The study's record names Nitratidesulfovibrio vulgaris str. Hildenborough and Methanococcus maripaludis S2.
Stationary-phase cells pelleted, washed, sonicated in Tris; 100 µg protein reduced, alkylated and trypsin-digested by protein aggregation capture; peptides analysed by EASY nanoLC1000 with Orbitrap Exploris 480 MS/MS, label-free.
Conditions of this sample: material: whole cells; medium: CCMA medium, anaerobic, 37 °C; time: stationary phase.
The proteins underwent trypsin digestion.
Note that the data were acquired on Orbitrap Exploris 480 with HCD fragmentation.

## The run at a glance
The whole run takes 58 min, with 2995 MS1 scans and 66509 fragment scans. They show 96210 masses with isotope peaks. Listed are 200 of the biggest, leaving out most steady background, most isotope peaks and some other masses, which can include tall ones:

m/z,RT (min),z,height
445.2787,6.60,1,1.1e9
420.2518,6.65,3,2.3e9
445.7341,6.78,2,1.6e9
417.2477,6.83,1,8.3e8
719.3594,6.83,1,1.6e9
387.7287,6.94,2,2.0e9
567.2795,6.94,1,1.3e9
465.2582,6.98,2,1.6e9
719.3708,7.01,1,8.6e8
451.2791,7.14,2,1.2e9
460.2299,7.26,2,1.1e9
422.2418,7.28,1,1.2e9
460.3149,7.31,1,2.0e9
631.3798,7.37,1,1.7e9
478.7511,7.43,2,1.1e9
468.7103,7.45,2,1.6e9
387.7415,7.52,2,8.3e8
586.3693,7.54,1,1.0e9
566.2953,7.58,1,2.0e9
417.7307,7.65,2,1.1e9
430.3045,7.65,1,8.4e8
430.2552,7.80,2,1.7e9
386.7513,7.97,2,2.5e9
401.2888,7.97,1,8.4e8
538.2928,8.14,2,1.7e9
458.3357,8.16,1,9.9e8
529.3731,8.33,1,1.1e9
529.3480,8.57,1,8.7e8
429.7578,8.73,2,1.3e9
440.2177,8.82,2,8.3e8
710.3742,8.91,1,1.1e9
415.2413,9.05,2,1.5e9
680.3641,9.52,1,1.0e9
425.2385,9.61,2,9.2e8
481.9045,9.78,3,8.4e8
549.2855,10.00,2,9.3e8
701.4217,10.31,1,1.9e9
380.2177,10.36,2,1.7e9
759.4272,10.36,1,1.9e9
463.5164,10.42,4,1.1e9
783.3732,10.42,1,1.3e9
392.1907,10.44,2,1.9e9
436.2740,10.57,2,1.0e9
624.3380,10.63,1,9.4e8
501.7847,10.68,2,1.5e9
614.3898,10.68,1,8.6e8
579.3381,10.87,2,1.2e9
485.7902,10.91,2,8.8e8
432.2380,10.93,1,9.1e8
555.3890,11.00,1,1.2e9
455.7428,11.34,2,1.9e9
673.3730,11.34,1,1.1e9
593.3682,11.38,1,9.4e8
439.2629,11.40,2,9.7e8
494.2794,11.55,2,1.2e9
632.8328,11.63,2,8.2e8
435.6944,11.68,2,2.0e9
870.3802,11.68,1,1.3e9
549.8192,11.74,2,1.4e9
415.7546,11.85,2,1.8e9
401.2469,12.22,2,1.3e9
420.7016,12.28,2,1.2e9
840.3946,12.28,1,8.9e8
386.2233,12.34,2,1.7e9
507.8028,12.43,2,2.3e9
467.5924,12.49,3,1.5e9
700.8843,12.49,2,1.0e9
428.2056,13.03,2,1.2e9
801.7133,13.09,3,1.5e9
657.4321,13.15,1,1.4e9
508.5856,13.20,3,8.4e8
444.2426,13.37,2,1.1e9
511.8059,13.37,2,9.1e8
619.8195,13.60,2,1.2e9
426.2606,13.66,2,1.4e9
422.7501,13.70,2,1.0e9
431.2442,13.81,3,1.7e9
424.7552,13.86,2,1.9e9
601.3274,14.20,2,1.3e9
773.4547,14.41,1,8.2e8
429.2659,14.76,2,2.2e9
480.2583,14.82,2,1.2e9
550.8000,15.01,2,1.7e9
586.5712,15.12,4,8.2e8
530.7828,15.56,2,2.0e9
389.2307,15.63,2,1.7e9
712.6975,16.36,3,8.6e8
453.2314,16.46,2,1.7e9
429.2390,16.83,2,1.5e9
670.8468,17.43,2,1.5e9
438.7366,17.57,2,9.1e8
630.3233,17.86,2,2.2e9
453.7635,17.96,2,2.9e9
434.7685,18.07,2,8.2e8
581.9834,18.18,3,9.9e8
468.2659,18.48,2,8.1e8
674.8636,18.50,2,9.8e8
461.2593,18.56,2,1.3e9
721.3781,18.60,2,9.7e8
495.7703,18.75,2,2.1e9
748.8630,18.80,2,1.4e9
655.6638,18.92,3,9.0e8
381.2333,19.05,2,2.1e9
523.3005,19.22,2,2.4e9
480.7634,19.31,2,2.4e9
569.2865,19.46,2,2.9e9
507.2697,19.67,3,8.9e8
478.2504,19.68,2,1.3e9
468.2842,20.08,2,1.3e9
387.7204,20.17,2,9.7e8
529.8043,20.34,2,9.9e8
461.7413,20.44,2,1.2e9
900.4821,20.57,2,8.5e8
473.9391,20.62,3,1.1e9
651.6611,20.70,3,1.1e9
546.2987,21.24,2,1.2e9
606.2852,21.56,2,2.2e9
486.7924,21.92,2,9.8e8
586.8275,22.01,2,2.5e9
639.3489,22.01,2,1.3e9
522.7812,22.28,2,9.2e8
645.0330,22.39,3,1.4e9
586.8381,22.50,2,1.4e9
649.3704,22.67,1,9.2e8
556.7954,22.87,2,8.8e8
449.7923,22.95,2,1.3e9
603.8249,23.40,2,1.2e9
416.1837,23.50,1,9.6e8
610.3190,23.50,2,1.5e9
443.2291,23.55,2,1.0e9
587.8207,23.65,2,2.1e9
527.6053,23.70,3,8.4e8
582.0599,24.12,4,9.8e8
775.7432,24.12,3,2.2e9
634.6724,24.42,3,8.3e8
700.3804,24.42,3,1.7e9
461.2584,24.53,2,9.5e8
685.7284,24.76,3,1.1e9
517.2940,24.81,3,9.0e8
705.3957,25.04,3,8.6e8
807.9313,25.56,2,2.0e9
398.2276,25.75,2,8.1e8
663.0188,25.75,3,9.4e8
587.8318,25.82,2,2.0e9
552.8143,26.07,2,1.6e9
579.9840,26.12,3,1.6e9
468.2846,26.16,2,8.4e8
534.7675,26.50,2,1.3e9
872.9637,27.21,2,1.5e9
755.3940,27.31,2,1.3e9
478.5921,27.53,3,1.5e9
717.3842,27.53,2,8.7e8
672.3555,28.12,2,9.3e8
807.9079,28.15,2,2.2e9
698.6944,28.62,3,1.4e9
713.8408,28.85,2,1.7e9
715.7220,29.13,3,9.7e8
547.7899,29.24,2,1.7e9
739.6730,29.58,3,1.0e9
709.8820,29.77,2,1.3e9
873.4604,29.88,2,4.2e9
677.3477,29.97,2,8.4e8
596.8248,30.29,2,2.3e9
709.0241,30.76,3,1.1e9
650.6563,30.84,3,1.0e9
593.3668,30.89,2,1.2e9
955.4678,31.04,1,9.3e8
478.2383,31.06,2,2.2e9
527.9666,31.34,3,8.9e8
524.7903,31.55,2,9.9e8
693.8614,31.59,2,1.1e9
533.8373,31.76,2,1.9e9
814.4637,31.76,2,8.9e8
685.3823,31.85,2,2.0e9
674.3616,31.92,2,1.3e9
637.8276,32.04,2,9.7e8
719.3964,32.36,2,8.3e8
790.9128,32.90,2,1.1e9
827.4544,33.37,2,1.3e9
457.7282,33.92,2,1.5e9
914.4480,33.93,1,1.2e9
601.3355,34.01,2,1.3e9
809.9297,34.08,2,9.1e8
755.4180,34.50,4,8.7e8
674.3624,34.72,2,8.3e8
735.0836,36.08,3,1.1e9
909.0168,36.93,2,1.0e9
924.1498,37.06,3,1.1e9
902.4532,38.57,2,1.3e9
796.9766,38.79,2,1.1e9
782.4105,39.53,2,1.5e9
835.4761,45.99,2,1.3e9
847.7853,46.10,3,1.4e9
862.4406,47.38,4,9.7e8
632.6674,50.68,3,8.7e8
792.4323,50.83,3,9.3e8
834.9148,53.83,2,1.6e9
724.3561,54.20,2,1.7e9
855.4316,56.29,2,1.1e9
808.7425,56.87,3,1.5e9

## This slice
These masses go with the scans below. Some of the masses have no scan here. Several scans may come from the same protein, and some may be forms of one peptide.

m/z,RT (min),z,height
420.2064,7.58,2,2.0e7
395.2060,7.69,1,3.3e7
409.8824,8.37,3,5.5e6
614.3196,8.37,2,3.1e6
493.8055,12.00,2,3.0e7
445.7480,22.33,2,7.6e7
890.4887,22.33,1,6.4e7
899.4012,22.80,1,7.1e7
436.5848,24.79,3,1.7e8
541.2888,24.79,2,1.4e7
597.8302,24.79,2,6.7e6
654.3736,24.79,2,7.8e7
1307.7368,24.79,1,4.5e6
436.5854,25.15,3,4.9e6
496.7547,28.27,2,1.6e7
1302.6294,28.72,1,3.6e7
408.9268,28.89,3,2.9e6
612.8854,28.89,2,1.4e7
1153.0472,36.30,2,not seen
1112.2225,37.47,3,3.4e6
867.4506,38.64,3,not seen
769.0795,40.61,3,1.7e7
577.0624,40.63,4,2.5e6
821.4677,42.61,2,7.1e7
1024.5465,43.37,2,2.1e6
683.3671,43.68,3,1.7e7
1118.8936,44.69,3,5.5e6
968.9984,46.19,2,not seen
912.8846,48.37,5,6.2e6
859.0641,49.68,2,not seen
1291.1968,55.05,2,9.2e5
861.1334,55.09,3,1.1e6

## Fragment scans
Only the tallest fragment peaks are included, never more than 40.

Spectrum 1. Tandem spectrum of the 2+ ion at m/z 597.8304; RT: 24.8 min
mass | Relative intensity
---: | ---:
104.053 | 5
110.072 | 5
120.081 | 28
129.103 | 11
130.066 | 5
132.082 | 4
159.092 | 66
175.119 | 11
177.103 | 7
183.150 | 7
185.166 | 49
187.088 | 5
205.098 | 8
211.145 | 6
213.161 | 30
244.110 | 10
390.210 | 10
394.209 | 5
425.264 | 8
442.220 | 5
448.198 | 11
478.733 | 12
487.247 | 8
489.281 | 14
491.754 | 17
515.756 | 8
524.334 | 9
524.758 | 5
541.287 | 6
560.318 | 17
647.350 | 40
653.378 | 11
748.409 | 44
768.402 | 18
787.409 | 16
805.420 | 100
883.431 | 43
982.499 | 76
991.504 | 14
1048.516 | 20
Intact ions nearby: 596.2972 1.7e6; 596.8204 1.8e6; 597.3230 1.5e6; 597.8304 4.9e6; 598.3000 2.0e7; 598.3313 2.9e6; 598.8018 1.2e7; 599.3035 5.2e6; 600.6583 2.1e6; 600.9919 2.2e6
Fragment annotation:
Imm-H 110.072
y_1 175.119
a_2 185.166
b_2 213.161
y_3 425.264
y_7^2 442.220
y_8^2 491.754
y_4 524.334
y_9^2 541.287
y_5 653.378
y_6 768.402
y_7 883.431
y_8 982.499
Call: LVVDDEVHIR, 99%
Protein: Response regulator (DVU_0138, Q72FS5, Nitratidesulfovibrio vulgaris)

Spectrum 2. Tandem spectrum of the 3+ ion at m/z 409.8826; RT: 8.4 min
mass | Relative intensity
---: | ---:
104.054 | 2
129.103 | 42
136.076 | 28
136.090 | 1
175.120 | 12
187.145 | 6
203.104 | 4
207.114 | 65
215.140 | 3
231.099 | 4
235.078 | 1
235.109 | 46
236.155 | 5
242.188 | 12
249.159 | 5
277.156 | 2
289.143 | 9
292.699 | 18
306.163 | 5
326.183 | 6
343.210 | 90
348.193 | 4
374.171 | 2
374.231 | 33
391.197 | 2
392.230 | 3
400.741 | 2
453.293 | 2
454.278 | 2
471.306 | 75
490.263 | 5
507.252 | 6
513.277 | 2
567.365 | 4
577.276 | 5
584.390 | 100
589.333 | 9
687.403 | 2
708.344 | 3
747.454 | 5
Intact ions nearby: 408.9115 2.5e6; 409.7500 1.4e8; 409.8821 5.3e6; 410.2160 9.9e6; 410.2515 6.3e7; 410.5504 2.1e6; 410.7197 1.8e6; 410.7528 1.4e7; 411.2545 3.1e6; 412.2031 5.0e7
Fragment annotation:
Imm-M 104.054
y_1 175.120
a_2 187.145
b_2 215.140
y_4^2 289.143
y_2 306.163
b_6^2 326.183
y_8^2 507.252
Call: TIVEAHRDMR, 90%
Protein: Uncharacterized protein (DVU_2323, Q729M7, Nitratidesulfovibrio vulgaris)
Likely also present: AYLKPAR, charge 2, m/z 409.75; its peaks: b_2 235.109, y_3 343.210, b_3 348.193, y_4 471.306, y_5 584.390, y_6 747.454

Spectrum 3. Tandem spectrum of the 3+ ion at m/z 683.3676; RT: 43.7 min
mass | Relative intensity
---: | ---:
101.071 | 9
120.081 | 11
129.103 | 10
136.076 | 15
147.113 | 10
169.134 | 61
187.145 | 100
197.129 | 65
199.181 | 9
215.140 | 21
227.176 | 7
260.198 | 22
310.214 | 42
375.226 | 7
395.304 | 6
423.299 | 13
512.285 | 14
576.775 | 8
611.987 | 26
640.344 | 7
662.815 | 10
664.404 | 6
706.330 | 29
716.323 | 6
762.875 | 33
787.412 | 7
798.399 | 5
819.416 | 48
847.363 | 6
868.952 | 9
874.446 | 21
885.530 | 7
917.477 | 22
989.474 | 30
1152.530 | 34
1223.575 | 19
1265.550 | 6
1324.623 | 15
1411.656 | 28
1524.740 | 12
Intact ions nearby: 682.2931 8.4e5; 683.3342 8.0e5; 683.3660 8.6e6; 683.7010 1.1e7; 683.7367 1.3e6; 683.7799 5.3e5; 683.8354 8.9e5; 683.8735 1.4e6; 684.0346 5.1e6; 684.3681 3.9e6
Fragment annotation:
Imm-Q 101.071
Imm-F 120.081
y_1-18 129.103
Imm-Y 136.076
y_1 147.113
a_2 187.145
b_2-18 197.129
internal IL-28 199.181
b_2 215.140
internal IL 227.176
y_2 260.198
internal LPV 310.214
y_3 375.226
internal LPVI 423.299
y_4 512.285
y_9^2 576.775
y_16^3 611.987
y_5 640.344
y_11^2 662.815
y_12^2 706.330
y_13^2 762.875
y_6 787.412
y_14^2 819.416
y_15^2 868.952
y_7 874.446
y_16^2 917.477
y_8 989.474
y_9 1152.530
y_10 1223.575
y_11 1324.623
y_12 1411.656
y_13 1524.740
Call: TLPVILSTAYDSFQHDLK, 99%
Protein: Response regulator (DVU_0138, Q72FS5, Nitratidesulfovibrio vulgaris)

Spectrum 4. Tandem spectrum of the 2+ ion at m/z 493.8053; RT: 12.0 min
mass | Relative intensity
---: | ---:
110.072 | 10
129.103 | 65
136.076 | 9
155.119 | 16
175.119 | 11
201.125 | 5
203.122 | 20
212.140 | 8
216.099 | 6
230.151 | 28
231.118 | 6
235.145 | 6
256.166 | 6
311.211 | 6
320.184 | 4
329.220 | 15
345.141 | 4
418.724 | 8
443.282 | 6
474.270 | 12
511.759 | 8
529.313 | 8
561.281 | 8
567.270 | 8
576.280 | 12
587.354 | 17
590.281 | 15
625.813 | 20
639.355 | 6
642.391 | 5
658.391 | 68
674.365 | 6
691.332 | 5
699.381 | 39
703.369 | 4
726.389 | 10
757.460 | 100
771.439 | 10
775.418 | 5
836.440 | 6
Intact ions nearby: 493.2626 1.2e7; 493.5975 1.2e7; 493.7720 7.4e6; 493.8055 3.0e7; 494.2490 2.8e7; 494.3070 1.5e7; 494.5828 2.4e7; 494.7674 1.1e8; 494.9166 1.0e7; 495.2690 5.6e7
Fragment annotation:
y_1 175.119
b_2-18 212.140
b_2 230.151
internal ALA 256.166
b_3-18 311.211
b_3 329.220
y_8^2 443.282
y_4 474.270
y_5 587.354
y_6 658.391
y_7 757.460
Call: TKVALAVER, 99%
Protein: Response regulator (DVU_0138, Q72FS5, Nitratidesulfovibrio vulgaris)

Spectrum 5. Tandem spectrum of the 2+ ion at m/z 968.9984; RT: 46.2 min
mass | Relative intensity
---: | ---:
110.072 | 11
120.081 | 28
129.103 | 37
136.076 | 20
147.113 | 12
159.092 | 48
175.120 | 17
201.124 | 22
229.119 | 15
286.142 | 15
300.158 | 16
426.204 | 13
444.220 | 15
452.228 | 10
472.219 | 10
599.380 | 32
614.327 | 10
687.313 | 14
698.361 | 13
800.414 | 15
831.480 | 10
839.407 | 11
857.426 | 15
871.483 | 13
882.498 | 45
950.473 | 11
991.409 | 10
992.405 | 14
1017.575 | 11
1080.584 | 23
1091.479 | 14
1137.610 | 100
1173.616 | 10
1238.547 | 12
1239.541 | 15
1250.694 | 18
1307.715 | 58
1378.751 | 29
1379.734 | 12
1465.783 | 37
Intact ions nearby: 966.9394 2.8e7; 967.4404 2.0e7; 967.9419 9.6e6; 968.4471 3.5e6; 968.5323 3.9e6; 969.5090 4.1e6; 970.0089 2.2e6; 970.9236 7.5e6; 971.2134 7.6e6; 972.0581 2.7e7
Fragment annotation:
Imm-F 120.081
Imm-Y 136.076
Imm-W 159.092
y_1 175.120
a_2 201.124
b_2 229.119
b_3 286.142
y_3 452.228
b_4 472.219
b_7 687.313
y_5 698.361
b_9-18 839.407
b_9 857.426
y_8-17 950.473
y_9 1080.584
y_10 1137.610
y_11 1250.694
y_12 1307.715
y_13 1378.751
y_14 1465.783
Call: DLGWSAGLGIPATFVNYR, 90%
Protein: Outer membrane protein beta-barrel domain-containing protein (DVU_0064, Q72FZ9, Nitratidesulfovibrio vulgaris)

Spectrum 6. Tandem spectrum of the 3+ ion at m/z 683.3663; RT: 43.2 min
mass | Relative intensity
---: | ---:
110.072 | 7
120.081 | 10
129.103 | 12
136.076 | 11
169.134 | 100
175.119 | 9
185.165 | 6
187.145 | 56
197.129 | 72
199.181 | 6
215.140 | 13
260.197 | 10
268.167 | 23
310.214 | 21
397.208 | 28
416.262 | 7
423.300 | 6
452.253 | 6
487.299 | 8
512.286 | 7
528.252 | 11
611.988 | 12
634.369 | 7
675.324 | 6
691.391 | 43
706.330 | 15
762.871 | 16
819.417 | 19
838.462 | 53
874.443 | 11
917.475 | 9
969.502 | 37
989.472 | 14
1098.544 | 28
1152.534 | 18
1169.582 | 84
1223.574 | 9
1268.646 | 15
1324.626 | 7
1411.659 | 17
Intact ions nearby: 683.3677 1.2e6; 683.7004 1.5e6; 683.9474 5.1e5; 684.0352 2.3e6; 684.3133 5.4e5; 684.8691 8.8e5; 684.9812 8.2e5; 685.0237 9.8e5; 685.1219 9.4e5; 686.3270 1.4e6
Same precursor as scan 3. Recurring here: scan 3's y_10, y_11, y_12, y_12^2, y_13^2, y_14^2, y_16^2 and y_16^3.
Fragment annotation:
Imm-H 110.072
Imm-F 120.081
y_1-18 129.103
Imm-Y 136.076
a_2 187.145
b_2-18 197.129
b_2 215.140
y_2 260.197
internal LPV 310.214
internal LPVI 423.300
y_4 512.286
y_16^3 611.988
y_12^2 706.330
y_13^2 762.871
y_14^2 819.417
y_7 874.443
y_16^2 917.475
y_8 989.472
y_9 1152.534
y_10 1223.574
y_11 1324.626
y_12 1411.659
Call: TLPVILSTAYDSFQHDLK, 99%
Protein: Response regulator (DVU_0138, Q72FS5, Nitratidesulfovibrio vulgaris)

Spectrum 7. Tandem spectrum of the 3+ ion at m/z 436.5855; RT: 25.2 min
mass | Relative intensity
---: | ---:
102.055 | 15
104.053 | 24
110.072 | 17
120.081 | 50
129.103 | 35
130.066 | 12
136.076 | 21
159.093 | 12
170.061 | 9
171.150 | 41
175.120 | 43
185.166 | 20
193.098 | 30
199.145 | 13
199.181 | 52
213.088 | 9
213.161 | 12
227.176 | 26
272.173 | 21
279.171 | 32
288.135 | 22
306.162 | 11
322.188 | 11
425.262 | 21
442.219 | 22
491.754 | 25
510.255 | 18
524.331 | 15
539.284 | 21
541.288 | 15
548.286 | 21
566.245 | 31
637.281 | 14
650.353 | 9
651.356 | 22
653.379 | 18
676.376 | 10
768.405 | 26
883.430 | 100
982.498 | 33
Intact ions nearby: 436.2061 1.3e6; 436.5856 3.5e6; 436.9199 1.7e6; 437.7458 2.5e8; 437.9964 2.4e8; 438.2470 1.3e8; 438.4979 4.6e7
Compared with scan 1, this peptide measures about 113.09 Da heavier. The peaks in common include scan 1's y_4, y_5, y_6, y_7, y_7^2, y_8, y_8^2 and y_9^2.
Fragment annotation:
Imm-E 102.055
Imm-H 110.072
internal VV-28 171.150
y_1 175.120
internal LV-28 185.166
internal VV 199.145
a_2 199.181
internal LV 213.161
b_2 227.176
y_3 425.262
y_7^2 442.219
y_8^2 491.754
y_4 524.331
y_9^2 541.288
y_5 653.379
y_6 768.405
y_7 883.430
y_8 982.498
Call: ILVVDDEVHIR, 99%
Protein: Response regulator (DVU_0138, Q72FS5, Nitratidesulfovibrio vulgaris)

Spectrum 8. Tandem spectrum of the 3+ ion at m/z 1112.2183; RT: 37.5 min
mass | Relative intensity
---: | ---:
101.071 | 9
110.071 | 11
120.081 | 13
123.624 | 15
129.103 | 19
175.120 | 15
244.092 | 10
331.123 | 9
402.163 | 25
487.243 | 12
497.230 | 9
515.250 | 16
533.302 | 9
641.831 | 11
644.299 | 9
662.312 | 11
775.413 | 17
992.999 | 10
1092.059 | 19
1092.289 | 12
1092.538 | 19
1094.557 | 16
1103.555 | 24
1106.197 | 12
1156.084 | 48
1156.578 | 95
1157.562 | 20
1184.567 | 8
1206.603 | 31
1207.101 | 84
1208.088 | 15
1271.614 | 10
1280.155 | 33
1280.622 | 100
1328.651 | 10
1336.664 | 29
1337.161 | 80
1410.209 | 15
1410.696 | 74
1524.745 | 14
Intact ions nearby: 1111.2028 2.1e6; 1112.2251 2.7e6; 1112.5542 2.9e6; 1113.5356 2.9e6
Fragment annotation: no assignments
Call: no peptide assigned

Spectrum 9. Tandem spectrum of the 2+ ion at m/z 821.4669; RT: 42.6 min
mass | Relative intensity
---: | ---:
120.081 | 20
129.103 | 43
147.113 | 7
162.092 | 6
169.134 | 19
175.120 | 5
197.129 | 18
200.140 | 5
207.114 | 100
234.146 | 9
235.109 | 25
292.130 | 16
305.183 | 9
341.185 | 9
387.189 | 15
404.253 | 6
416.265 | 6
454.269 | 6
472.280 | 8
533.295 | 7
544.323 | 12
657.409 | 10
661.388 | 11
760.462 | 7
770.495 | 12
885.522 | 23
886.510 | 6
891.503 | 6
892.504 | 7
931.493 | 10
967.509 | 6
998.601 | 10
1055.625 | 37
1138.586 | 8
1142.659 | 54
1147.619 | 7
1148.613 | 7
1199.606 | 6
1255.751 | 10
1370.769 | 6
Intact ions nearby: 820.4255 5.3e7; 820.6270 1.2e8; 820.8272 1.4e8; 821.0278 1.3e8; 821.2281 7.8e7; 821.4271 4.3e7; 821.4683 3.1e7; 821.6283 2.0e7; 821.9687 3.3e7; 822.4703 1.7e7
Fragment annotation:
y_1 175.120
b_4 387.189
y_3 416.265
y_4 544.323
y_5 657.409
y_6 770.495
y_7 885.522
b_10-18 967.509
y_8 998.601
y_9 1055.625
y_10 1142.659
y_11 1255.751
y_12 1370.769
Call: LGTDLSGLDLLQQIR, 99%
Protein: Response regulator (DVU_0138, Q72FS5, Nitratidesulfovibrio vulgaris)

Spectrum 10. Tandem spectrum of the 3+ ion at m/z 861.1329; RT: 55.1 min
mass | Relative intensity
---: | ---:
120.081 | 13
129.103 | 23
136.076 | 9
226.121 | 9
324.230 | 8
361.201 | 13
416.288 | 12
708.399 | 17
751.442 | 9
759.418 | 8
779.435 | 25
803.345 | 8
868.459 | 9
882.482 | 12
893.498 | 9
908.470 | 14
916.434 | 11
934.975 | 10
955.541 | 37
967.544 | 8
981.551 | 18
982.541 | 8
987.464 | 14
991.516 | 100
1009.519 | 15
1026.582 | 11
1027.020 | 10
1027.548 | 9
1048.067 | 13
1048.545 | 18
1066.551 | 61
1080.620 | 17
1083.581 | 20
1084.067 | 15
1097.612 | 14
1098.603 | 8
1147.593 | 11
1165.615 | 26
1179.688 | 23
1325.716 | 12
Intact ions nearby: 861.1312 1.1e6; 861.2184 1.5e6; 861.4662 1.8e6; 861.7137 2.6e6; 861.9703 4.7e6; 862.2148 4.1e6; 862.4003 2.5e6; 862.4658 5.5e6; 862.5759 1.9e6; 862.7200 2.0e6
Fragment annotation:
y_2 361.201
y_6 759.418
y_8 955.541
y_9 1026.582
y_10 1097.612
y_12 1325.716
Call: ASLGLMGIASQLNPMAAPVIGLDWR, 90%
Protein: Outer membrane protein beta-barrel domain-containing protein (DVU_0064, Q72FZ9, Nitratidesulfovibrio vulgaris)
Likely also present: IPLLGQEMVVVKLDTDDDLAIVGTEAYEGVIK, charge 4, m/z 861.72; its peaks: b_3 324.230, y_4 416.288, y_6 708.399, b_7 751.442, y_7 779.435, b_8 882.482, b_9 981.551, y_9 1009.519, y_10 1066.551, b_10 1080.620, y_11 1165.615, b_11 1179.688

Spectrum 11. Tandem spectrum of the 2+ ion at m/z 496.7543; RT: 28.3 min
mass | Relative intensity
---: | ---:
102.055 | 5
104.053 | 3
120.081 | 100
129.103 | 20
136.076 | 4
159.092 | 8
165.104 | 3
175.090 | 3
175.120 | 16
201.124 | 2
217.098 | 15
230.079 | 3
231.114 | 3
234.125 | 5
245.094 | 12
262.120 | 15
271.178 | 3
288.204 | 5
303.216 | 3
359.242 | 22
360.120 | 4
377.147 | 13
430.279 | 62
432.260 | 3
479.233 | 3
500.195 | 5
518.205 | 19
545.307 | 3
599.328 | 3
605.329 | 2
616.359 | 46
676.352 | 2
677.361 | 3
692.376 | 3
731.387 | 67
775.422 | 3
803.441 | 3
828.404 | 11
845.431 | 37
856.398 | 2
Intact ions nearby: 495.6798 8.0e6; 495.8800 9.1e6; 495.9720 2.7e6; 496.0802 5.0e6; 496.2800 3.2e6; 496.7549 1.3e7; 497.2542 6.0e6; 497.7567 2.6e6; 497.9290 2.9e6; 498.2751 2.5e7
Fragment annotation:
Imm-F 120.081
Imm-W 159.092
y_1 175.120
internal ND 230.079
a_2 234.125
b_2-17 245.094
b_2 262.120
y_2-17 271.178
y_2 288.204
y_3 359.242
b_3-17 360.120
b_3 377.147
y_4 430.279
y_5-17 599.328
y_5 616.359
y_6 731.387
y_7-17 828.404
y_7 845.431
Call: FNDWAALR, 99%
Protein: Outer membrane protein beta-barrel domain-containing protein (DVU_0064, Q72FZ9, Nitratidesulfovibrio vulgaris)

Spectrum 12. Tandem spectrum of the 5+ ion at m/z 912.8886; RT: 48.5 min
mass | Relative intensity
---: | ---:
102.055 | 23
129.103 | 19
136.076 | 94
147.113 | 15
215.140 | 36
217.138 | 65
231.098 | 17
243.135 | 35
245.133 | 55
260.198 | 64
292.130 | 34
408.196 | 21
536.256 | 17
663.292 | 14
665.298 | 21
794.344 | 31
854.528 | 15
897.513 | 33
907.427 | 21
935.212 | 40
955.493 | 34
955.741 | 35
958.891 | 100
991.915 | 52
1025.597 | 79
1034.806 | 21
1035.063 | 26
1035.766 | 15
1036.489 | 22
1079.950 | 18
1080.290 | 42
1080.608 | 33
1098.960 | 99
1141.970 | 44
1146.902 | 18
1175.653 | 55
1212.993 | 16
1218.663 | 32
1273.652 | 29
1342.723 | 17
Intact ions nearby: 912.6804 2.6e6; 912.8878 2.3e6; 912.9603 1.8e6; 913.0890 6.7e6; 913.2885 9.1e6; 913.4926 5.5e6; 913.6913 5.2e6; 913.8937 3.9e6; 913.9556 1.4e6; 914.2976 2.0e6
Fragment annotation:
Imm-E 102.055
y_1-18 129.103
Imm-Y 136.076
y_1 147.113
internal EL-28 215.140
a_2 217.138
internal ET 231.098
internal EL 243.135
b_2 245.133
y_2 260.198
internal YQ 292.130
b_3 408.196
b_4 536.256
b_5 665.298
b_6 794.344
y_15^2 854.528
y_24^3 897.513
b_7 907.427
y_25^3 935.212
y_26^3 958.891
y_27^3 991.915
y_28^3 1025.597
y_29^3 1079.950
y_29^3+i 1080.290
y_30^3 1098.960
y_31^3 1141.970
y_32^3 1175.653
y_33^3 1218.663
Call: MLYQEELETEGYTVALSDGREPILDVIDREKPLAVVLDIK, 90%
Protein: Response regulator (DVU_0138, Q72FS5, Nitratidesulfovibrio vulgaris)

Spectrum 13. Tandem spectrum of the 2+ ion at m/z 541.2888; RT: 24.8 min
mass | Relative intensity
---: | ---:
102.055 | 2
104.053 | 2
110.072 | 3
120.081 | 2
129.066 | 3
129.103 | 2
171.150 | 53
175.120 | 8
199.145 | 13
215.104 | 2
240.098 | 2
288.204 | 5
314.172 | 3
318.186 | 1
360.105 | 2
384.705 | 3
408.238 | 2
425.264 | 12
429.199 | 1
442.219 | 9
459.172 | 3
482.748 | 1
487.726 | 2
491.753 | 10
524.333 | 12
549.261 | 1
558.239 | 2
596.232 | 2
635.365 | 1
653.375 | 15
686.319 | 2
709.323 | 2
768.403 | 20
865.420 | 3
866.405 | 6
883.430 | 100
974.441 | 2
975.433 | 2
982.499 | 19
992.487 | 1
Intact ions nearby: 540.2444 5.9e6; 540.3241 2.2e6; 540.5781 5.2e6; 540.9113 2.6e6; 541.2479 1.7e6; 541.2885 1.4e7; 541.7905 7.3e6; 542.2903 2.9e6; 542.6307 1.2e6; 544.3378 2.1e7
Compared with scan 1, this peptide measures about 113.08 Da lighter. The two peak together, so the shorter may have broken off the longer in the ion source. Shared peaks include scan 1's y_3, y_4, y_5, y_6, y_7, y_7^2, y_8 and y_8^2.
Fragment annotation:
Imm-E 102.055
Imm-H 110.072
a_2 171.150
y_1 175.120
b_2 199.145
internal VD 215.104
y_2 288.204
b_3 314.172
y_5-18^2 318.186
internal DDE 360.105
y_6^2 384.705
y_3-17 408.238
y_3 425.264
b_4 429.199
y_7^2 442.219
internal VDDE 459.172
y_8-18^2 482.748
y_8^2 491.753
y_4 524.333
b_5 558.239
y_5-18 635.365
y_5 653.375
y_6 768.403
y_7-18 865.420
y_7-17 866.405
y_7 883.430
y_8 982.499
Call: VVDDEVHIR, 99%
Protein: Response regulator (DVU_0138, Q72FS5, Nitratidesulfovibrio vulgaris)

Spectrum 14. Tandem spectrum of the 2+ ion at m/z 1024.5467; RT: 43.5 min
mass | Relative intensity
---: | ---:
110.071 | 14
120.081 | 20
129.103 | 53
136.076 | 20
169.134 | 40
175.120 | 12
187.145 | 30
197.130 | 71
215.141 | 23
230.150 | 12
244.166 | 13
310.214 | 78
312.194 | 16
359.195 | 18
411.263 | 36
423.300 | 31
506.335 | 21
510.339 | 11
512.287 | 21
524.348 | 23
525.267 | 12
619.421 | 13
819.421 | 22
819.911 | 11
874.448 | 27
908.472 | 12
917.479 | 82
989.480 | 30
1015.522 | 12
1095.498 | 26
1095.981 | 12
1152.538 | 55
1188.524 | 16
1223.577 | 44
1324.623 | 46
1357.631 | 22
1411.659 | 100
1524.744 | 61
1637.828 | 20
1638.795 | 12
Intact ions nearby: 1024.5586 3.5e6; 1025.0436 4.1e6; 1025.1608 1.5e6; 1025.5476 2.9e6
Same neutral mass as scan 6, at another charge and at about the same time. The peaks in common include scan 6's y_7, y_8, y_9, y_10, y_11, y_12, y_14^2 and y_16^2.
Fragment annotation:
Imm-H 110.071
Imm-F 120.081
y_1-18 129.103
Imm-Y 136.076
a_2 187.145
b_2-18 197.130
b_2 215.141
internal LPV 310.214
b_3 312.194
b_4 411.263
internal LPVI 423.300
b_5-18 506.335
y_4 512.287
b_5 524.348
b_6-18 619.421
y_14^2 819.421
y_7 874.448
y_16-18^2 908.472
y_16^2 917.479
y_8 989.480
y_9 1152.538
y_10 1223.577
y_11 1324.623
y_12 1411.659
y_13 1524.744
y_14 1637.828
Call: TLPVILSTAYDSFQHDLK, 99%
Protein: Response regulator (DVU_0138, Q72FS5, Nitratidesulfovibrio vulgaris)

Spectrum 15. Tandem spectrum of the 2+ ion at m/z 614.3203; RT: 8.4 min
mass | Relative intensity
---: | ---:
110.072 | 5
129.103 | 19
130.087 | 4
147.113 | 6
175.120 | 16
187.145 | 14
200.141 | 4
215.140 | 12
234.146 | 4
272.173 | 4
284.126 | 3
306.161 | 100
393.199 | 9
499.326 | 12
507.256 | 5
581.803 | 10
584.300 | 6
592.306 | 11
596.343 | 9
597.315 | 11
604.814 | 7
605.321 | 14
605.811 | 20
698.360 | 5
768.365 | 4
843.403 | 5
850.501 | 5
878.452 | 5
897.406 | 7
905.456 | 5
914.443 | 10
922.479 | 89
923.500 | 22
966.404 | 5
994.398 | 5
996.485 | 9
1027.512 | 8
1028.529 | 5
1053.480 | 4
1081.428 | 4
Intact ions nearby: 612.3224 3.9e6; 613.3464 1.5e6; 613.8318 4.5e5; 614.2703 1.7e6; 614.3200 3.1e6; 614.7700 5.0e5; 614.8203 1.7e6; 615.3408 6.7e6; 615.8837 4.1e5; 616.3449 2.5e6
The same neutral mass as scan 2, at another charge and at about the same time. Recurring here: scan 2's b_2, y_1, y_2 and y_8^2.
Fragment annotation:
Imm-H 110.072
y_1 175.120
a_2 187.145
b_2 215.140
y_2 306.161
y_6^2 393.199
y_8^2 507.256
precursor-17^2 605.811
y_6-17 768.365
y_7-17 897.406
b_8-17 905.456
b_8 922.479
Call: TIVEAHRDMR, 99%
Protein: Uncharacterized protein (DVU_2323, Q729M7, Nitratidesulfovibrio vulgaris)

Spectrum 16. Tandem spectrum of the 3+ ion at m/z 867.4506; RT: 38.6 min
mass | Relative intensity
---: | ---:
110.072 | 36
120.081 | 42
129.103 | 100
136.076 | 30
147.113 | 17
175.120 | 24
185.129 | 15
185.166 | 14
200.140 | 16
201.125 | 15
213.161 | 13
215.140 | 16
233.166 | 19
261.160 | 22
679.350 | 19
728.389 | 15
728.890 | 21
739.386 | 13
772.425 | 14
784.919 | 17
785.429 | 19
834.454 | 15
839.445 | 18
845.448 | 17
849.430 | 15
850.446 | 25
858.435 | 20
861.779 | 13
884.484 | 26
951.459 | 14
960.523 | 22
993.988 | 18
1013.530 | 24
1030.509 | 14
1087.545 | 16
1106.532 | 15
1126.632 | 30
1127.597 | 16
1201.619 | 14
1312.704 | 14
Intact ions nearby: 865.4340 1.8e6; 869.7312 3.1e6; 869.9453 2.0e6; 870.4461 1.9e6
Fragment annotation:
Imm-F 120.081
y_1-18 129.103
y_1 147.113
b_2 200.140
precursor-17^3 861.779
y_7 884.484
y_8 1013.530
y_17^2 1030.509
y_9 1126.632
y_11 1312.704
Call: AKEVLNNFNEESVLEFDKFLSK, 90%
Protein: Triphosphoribosyl-dephospho-CoA synthetase related protein (MMP0213, Q6M0Q6, Methanococcus maripaludis)

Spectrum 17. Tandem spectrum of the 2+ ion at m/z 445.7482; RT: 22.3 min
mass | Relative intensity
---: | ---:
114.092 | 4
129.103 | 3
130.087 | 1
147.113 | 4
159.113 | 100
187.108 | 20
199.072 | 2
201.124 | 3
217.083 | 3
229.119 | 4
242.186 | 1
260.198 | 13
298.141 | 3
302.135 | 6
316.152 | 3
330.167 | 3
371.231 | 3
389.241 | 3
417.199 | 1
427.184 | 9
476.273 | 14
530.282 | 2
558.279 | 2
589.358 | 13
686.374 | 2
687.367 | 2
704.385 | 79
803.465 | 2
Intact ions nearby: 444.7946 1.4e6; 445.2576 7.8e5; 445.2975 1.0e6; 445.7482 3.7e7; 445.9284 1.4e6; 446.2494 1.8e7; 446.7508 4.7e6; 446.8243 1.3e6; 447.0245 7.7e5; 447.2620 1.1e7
Fragment annotation:
y_1-18 129.103
y_1-17 130.087
y_1 147.113
a_2 159.113
b_2 187.108
internal SE-18 199.072
internal LS 201.124
internal SE 217.083
internal DL 229.119
y_2-18 242.186
y_2 260.198
internal DLS-18 298.141
b_3 302.135
internal DLS 316.152
internal LSE 330.167
y_3-18 371.231
y_3 389.241
y_4 476.273
y_5 589.358
y_6-18 686.374
y_6 704.385
Call: SVDLSELK, 99%
Protein: Response regulator (DVU_0138, Q72FS5, Nitratidesulfovibrio vulgaris)

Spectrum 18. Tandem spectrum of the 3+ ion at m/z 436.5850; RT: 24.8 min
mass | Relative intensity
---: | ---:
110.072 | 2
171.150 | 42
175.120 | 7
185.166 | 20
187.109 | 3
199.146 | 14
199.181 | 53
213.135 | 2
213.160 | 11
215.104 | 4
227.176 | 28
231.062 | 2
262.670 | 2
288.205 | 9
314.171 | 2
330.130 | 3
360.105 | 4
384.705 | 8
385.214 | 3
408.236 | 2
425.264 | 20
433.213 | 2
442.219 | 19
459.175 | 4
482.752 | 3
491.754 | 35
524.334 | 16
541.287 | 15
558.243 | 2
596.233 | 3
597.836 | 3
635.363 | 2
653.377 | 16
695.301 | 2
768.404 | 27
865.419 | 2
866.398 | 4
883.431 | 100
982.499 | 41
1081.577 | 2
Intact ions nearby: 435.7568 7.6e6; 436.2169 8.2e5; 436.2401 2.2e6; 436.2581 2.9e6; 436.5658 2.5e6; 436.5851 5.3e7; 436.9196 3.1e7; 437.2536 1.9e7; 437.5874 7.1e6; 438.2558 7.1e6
Same precursor as scan 7 and at about the same time. Shared peaks include that scan's y_4, y_5, y_6, y_7, y_7^2, y_8, y_8^2 and y_9^2.
Fragment annotation:
Imm-H 110.072
internal VV-28 171.150
y_1 175.120
internal LV-28 185.166
internal VD-28 187.109
internal VV 199.146
a_2 199.181
y_3^2 213.135
internal LV 213.160
internal VD 215.104
b_2 227.176
internal DD 231.062
y_4^2 262.670
y_2 288.205
internal VVD 314.171
internal VDD 330.130
internal DDE 360.105
y_6^2 384.705
y_3-17 408.236
y_3 425.264
y_7-18^2 433.213
y_7^2 442.219
internal VDDE 459.175
y_8-18^2 482.752
y_8^2 491.754
y_4 524.334
y_9^2 541.287
y_10^2 597.836
y_5-18 635.363
y_5 653.377
y_6 768.404
y_7-18 865.419
y_7-17 866.398
y_7 883.431
y_8 982.499
y_9 1081.577
Call: ILVVDDEVHIR, 99%
Protein: Response regulator (DVU_0138, Q72FS5, Nitratidesulfovibrio vulgaris)

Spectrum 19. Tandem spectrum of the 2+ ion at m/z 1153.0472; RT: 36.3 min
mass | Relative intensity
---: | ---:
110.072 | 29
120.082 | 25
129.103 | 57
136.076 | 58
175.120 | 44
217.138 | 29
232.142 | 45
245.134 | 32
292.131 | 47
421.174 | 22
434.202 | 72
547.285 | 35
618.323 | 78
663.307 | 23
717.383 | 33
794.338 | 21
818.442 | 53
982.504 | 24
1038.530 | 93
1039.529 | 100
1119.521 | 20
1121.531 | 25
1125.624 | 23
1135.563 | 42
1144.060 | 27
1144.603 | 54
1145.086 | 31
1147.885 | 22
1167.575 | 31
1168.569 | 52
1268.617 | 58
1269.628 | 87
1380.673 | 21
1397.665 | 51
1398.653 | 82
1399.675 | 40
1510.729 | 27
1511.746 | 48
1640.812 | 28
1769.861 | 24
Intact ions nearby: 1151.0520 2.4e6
Fragment annotation:
Imm-Y 136.076
y_1 175.120
a_2 217.138
y_2 232.142
b_2 245.134
internal YQ 292.131
internal YQE 421.174
y_4 434.202
y_5 547.285
y_6 618.323
y_7 717.383
b_6 794.338
y_8 818.442
y_10 1038.530
y_10+i 1039.529
b_9-18 1119.521
y_11 1167.575
y_11+i 1168.569
y_12 1268.617
y_12+i 1269.628
y_13 1397.665
y_14 1510.729
Call: MLYQEELETEGYTVALSDGR isolated at M+1, 99%
Protein: Response regulator (DVU_0138, Q72FS5, Nitratidesulfovibrio vulgaris)

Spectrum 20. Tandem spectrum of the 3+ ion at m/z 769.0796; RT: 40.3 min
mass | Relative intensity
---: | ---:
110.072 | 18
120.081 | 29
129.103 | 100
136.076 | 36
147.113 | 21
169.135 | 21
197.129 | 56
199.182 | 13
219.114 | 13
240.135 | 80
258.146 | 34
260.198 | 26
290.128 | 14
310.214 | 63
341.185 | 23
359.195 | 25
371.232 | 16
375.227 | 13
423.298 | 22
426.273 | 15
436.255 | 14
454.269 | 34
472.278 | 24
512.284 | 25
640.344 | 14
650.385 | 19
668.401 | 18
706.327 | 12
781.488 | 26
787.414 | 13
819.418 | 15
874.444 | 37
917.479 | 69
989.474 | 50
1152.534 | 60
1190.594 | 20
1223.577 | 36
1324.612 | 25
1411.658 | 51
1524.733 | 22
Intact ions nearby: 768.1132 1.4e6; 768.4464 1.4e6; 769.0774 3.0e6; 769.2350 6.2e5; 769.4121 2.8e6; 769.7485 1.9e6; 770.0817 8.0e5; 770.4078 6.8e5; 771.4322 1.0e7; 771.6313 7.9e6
Against scan 3, the neutral mass is about 257.14 Da heavier. Recurring here: that scan's y_9, y_10, y_11, y_12, y_12^2, y_13, y_14^2 and y_16^2. Moved by the same mass: that scan's b_2 to 472.278 (b_4 here).
Fragment annotation:
Imm-H 110.072
Imm-F 120.081
y_1-18 129.103
Imm-Y 136.076
y_1 147.113
internal PV-28 169.135
internal PV 197.129
b_2-18 240.135
b_2 258.146
y_2 260.198
internal LPV 310.214
b_3-18 341.185
b_3 359.195
y_3 375.227
internal LPVI 423.298
b_4-18 454.269
b_4 472.278
y_4 512.284
y_5 640.344
b_6-18 650.385
b_6 668.401
y_12^2 706.327
b_7 781.488
y_6 787.414
y_14^2 819.418
y_7 874.444
y_16^2 917.479
y_8 989.474
y_9 1152.534
y_10 1223.577
y_11 1324.612
y_12 1411.658
y_13 1524.733
Call: EKTLPVILSTAYDSFQHDLK, 99%
Protein: Response regulator (DVU_0138, Q72FS5, Nitratidesulfovibrio vulgaris)

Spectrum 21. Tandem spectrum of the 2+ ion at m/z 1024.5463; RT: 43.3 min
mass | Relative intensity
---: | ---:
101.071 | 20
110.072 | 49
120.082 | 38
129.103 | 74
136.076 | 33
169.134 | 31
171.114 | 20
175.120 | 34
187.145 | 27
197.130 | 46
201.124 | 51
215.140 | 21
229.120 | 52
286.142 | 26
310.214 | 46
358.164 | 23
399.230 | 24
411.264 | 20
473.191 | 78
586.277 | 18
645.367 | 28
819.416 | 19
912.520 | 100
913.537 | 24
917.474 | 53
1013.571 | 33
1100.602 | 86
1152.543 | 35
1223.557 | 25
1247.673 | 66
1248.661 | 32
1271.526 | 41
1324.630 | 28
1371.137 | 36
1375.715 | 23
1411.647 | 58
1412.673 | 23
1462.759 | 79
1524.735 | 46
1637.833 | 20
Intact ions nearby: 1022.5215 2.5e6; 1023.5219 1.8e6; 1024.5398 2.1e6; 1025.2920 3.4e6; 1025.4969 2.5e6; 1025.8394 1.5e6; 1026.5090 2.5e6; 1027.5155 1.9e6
The same precursor as scan 14 and at about the same time. The peaks in common include scan 14's y_9, y_10, y_11, y_12, y_13, y_14, y_14^2 and y_16^2.
Fragment annotation:
Imm-Q 101.071
Imm-H 110.072
Imm-F 120.082
y_1-18 129.103
Imm-Y 136.076
a_2 187.145
b_2-18 197.130
b_2 215.140
internal LPV 310.214
b_4 411.264
y_14^2 819.416
y_16^2 917.474
y_9 1152.543
y_10 1223.557
y_11 1324.630
y_12 1411.647
y_13 1524.735
y_14 1637.833
Call: TLPVILSTAYDSFQHDLK, 90%
Protein: Response regulator (DVU_0138, Q72FS5, Nitratidesulfovibrio vulgaris)
Likely also present: DLEDISQFSTPAVLDEIR, charge 2, m/z 1024.52; its peaks: y_1 175.120, b_2 229.120, b_3 358.164, b_4 473.191, b_5 586.277, y_8 912.520, y_9 1013.571, y_10 1100.602, y_11 1247.673, y_13 1462.759

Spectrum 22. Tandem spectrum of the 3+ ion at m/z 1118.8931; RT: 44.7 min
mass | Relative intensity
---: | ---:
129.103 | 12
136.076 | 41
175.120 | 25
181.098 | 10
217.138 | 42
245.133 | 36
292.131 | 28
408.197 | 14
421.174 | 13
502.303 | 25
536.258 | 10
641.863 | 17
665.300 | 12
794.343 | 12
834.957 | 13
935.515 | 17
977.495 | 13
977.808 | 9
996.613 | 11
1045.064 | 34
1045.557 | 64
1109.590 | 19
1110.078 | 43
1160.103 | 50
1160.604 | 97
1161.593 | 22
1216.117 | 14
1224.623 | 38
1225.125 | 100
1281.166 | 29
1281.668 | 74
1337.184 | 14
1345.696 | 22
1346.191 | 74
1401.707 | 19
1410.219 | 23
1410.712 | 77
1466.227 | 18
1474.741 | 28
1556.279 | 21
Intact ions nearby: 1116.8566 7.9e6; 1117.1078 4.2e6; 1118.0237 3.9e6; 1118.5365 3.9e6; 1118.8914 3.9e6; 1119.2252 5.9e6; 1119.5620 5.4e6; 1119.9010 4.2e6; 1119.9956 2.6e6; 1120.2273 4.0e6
Compared with scan 12, this peptide measures about 1205.75 Da lighter. Recurring here: scan 12's b_2, b_3, b_4, b_5 and b_6.
Fragment annotation:
Imm-Y 136.076
y_1 175.120
a_2 217.138
b_2 245.133
internal YQ 292.131
b_3 408.197
internal YQE 421.174
y_4 502.303
b_4 536.258
y_11^2 641.863
b_5 665.300
b_6 794.343
y_15^2 834.957
y_19^2 1045.064
y_20^2 1109.590
y_21^2 1160.103
y_21^2+i 1160.604
y_22-17^2 1216.117
y_22^2 1224.623
y_22^2+i 1225.125
y_23^2 1281.166
y_23^2+i 1281.668
y_24-17^2 1337.184
y_24^2 1345.696
y_25-17^2 1401.707
y_25^2 1410.219
Call: MLYQEELETEGYTVALSDGREPILDVIDR, 90%
Protein: Response regulator (DVU_0138, Q72FS5, Nitratidesulfovibrio vulgaris)

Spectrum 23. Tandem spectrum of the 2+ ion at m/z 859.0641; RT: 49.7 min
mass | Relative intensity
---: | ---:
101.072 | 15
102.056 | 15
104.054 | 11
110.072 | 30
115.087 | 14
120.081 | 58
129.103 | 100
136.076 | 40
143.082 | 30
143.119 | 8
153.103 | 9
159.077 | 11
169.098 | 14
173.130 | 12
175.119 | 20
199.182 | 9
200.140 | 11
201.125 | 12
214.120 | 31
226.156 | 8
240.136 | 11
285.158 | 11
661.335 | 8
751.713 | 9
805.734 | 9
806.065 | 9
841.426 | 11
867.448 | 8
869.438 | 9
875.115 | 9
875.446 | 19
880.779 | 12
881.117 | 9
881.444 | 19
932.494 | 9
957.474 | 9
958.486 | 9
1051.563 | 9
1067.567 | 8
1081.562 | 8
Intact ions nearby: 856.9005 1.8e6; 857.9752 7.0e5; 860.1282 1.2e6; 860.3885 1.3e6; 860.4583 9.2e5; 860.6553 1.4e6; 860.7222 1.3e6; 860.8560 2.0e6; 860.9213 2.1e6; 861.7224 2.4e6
Fragment annotation: no assignments
Call: unidentified

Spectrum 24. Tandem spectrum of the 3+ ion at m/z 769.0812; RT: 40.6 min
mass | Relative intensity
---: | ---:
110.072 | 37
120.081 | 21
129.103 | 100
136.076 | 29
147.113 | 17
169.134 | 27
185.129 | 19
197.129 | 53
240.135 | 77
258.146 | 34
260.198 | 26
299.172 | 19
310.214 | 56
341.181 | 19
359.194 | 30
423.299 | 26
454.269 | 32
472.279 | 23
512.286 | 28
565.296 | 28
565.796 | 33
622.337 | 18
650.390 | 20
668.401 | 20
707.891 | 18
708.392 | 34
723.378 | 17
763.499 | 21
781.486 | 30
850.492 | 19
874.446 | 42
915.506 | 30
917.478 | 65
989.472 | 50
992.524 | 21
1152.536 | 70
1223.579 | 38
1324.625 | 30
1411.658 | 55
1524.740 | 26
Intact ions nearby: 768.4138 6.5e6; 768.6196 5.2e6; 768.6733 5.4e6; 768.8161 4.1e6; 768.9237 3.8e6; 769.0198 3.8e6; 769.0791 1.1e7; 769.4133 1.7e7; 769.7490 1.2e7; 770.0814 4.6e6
The same precursor as scan 20 and at about the same time. Shared peaks include that scan's y_7, y_8, y_9, y_10, y_11, y_12, y_13 and y_16^2.
Fragment annotation:
Imm-H 110.072
Imm-F 120.081
y_1-18 129.103
Imm-Y 136.076
y_1 147.113
internal PV-28 169.134
internal PV 197.129
b_2-18 240.135
b_2 258.146
y_2 260.198
internal LPV 310.214
b_3-18 341.181
b_3 359.194
internal LPVI 423.299
b_4-18 454.269
b_4 472.279
y_4 512.286
y_5-18 622.337
b_6-18 650.390
b_6 668.401
b_7 781.486
y_7 874.446
y_16^2 917.478
y_8 989.472
y_9 1152.536
y_10 1223.579
y_11 1324.625
y_12 1411.658
y_13 1524.740
Call: EKTLPVILSTAYDSFQHDLK, 99%
Protein: Response regulator (DVU_0138, Q72FS5, Nitratidesulfovibrio vulgaris)

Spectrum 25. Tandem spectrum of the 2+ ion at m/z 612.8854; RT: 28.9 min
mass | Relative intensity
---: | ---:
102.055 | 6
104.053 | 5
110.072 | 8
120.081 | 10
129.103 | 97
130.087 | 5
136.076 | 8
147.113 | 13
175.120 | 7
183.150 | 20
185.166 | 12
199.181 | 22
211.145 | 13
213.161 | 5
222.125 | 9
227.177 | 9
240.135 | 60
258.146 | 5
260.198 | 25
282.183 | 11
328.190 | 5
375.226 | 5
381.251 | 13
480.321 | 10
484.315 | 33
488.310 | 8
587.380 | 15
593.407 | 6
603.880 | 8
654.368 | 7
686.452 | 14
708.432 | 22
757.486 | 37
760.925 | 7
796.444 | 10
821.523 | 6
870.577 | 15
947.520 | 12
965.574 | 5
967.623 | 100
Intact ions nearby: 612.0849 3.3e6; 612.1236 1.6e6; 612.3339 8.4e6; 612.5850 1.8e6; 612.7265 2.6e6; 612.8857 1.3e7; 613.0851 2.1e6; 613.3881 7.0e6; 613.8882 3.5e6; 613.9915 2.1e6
Fragment annotation:
a_1 102.055
y_1-18 129.103
y_1-17 130.087
y_1 147.113
internal PL-28 183.150
internal VL-28 185.166
internal PL 211.145
internal VL 213.161
b_2-18 240.135
b_2 258.146
y_2 260.198
internal PLA 282.183
internal VLD 328.190
y_3 375.226
internal PLAV 381.251
internal PLAVV 480.321
y_9^2 484.315
y_4 488.310
y_5 587.380
internal PLAVVL 593.407
precursor-18^2 603.880
y_6 686.452
y_7 757.486
y_8 870.577
b_9 965.574
y_9 967.623
Call: EKPLAVVLDIK, 99%
Protein: Response regulator (DVU_0138, Q72FS5, Nitratidesulfovibrio vulgaris)

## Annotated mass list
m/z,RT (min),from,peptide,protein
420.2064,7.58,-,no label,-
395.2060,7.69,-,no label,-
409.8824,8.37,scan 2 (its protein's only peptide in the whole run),TIVEAHRDMR,Uncharacterized protein (Q729M7) (rests on one peptide)
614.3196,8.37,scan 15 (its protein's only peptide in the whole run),TIVEAHRDMR,Uncharacterized protein (Q729M7) (rests on one peptide)
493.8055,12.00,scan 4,TKVALAVER,Response regulator (Q72FS5)
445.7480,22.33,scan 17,SVDLSELK,Response regulator (Q72FS5)
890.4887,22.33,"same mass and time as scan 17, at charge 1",SVDLSELK,Response regulator (Q72FS5)
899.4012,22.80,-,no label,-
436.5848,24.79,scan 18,ILVVDDEVHIR,Response regulator (Q72FS5)
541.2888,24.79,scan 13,VVDDEVHIR,Response regulator (Q72FS5)
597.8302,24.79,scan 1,LVVDDEVHIR,Response regulator (Q72FS5)
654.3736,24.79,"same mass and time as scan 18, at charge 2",ILVVDDEVHIR,Response regulator (Q72FS5)
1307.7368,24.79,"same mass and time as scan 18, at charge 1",ILVVDDEVHIR,Response regulator (Q72FS5)
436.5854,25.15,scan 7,ILVVDDEVHIR,Response regulator (Q72FS5)
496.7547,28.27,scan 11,FNDWAALR,Outer membrane protein beta-barrel domain-containing protein (Q72FZ9)
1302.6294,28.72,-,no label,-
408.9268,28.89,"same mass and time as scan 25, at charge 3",EKPLAVVLDIK,Response regulator (Q72FS5)
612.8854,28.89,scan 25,EKPLAVVLDIK,Response regulator (Q72FS5)
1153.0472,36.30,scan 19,MLYQEELETEGYTVALSDGR isolated at M+1,Response regulator (Q72FS5)
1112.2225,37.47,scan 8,no label,-
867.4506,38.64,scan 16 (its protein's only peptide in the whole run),AKEVLNNFNEESVLEFDKFLSK,Triphosphoribosyl-dephospho-CoA synthetase related protein (Q6M0Q6) (rests on one peptide)
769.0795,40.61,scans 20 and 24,EKTLPVILSTAYDSFQHDLK,Response regulator (Q72FS5)
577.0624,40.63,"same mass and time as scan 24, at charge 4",EKTLPVILSTAYDSFQHDLK,Response regulator (Q72FS5)
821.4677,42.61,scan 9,LGTDLSGLDLLQQIR,Response regulator (Q72FS5)
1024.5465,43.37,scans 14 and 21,TLPVILSTAYDSFQHDLK,Response regulator (Q72FS5)
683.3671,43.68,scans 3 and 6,TLPVILSTAYDSFQHDLK,Response regulator (Q72FS5)
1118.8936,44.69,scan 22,MLYQEELETEGYTVALSDGREPILDVIDR,Response regulator (Q72FS5)
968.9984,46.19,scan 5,DLGWSAGLGIPATFVNYR,Outer membrane protein beta-barrel domain-containing protein (Q72FZ9)
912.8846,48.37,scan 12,MLYQEELETEGYTVALSDGREPILDVIDREKPLAVVLDIK,Response regulator (Q72FS5)
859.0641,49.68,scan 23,no label,-
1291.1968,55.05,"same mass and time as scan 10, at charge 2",ASLGLMGIASQLNPMAAPVIGLDWR,Outer membrane protein beta-barrel domain-containing protein (Q72FZ9)
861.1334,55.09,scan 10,ASLGLMGIASQLNPMAAPVIGLDWR,Outer membrane protein beta-barrel domain-containing protein (Q72FZ9)

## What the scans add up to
- Scans 1, 3, 4, 6, 7, 9, 12, 13, 14, 17, 18, 19, 20, 21, 22, 24 and 25: 12 peptides of Response regulator (DVU_0138, Q72FS5, Nitratidesulfovibrio vulgaris). These scans cover residues 6-71, 74-93 and 104-120 of its 126 residues.
- Scans 5, 10 and 11: 3 peptides of Outer membrane protein beta-barrel domain-containing protein (DVU_0064, Q72FZ9, Nitratidesulfovibrio vulgaris). These scans cover residues 163-187 and 191-216 of its 302 residues.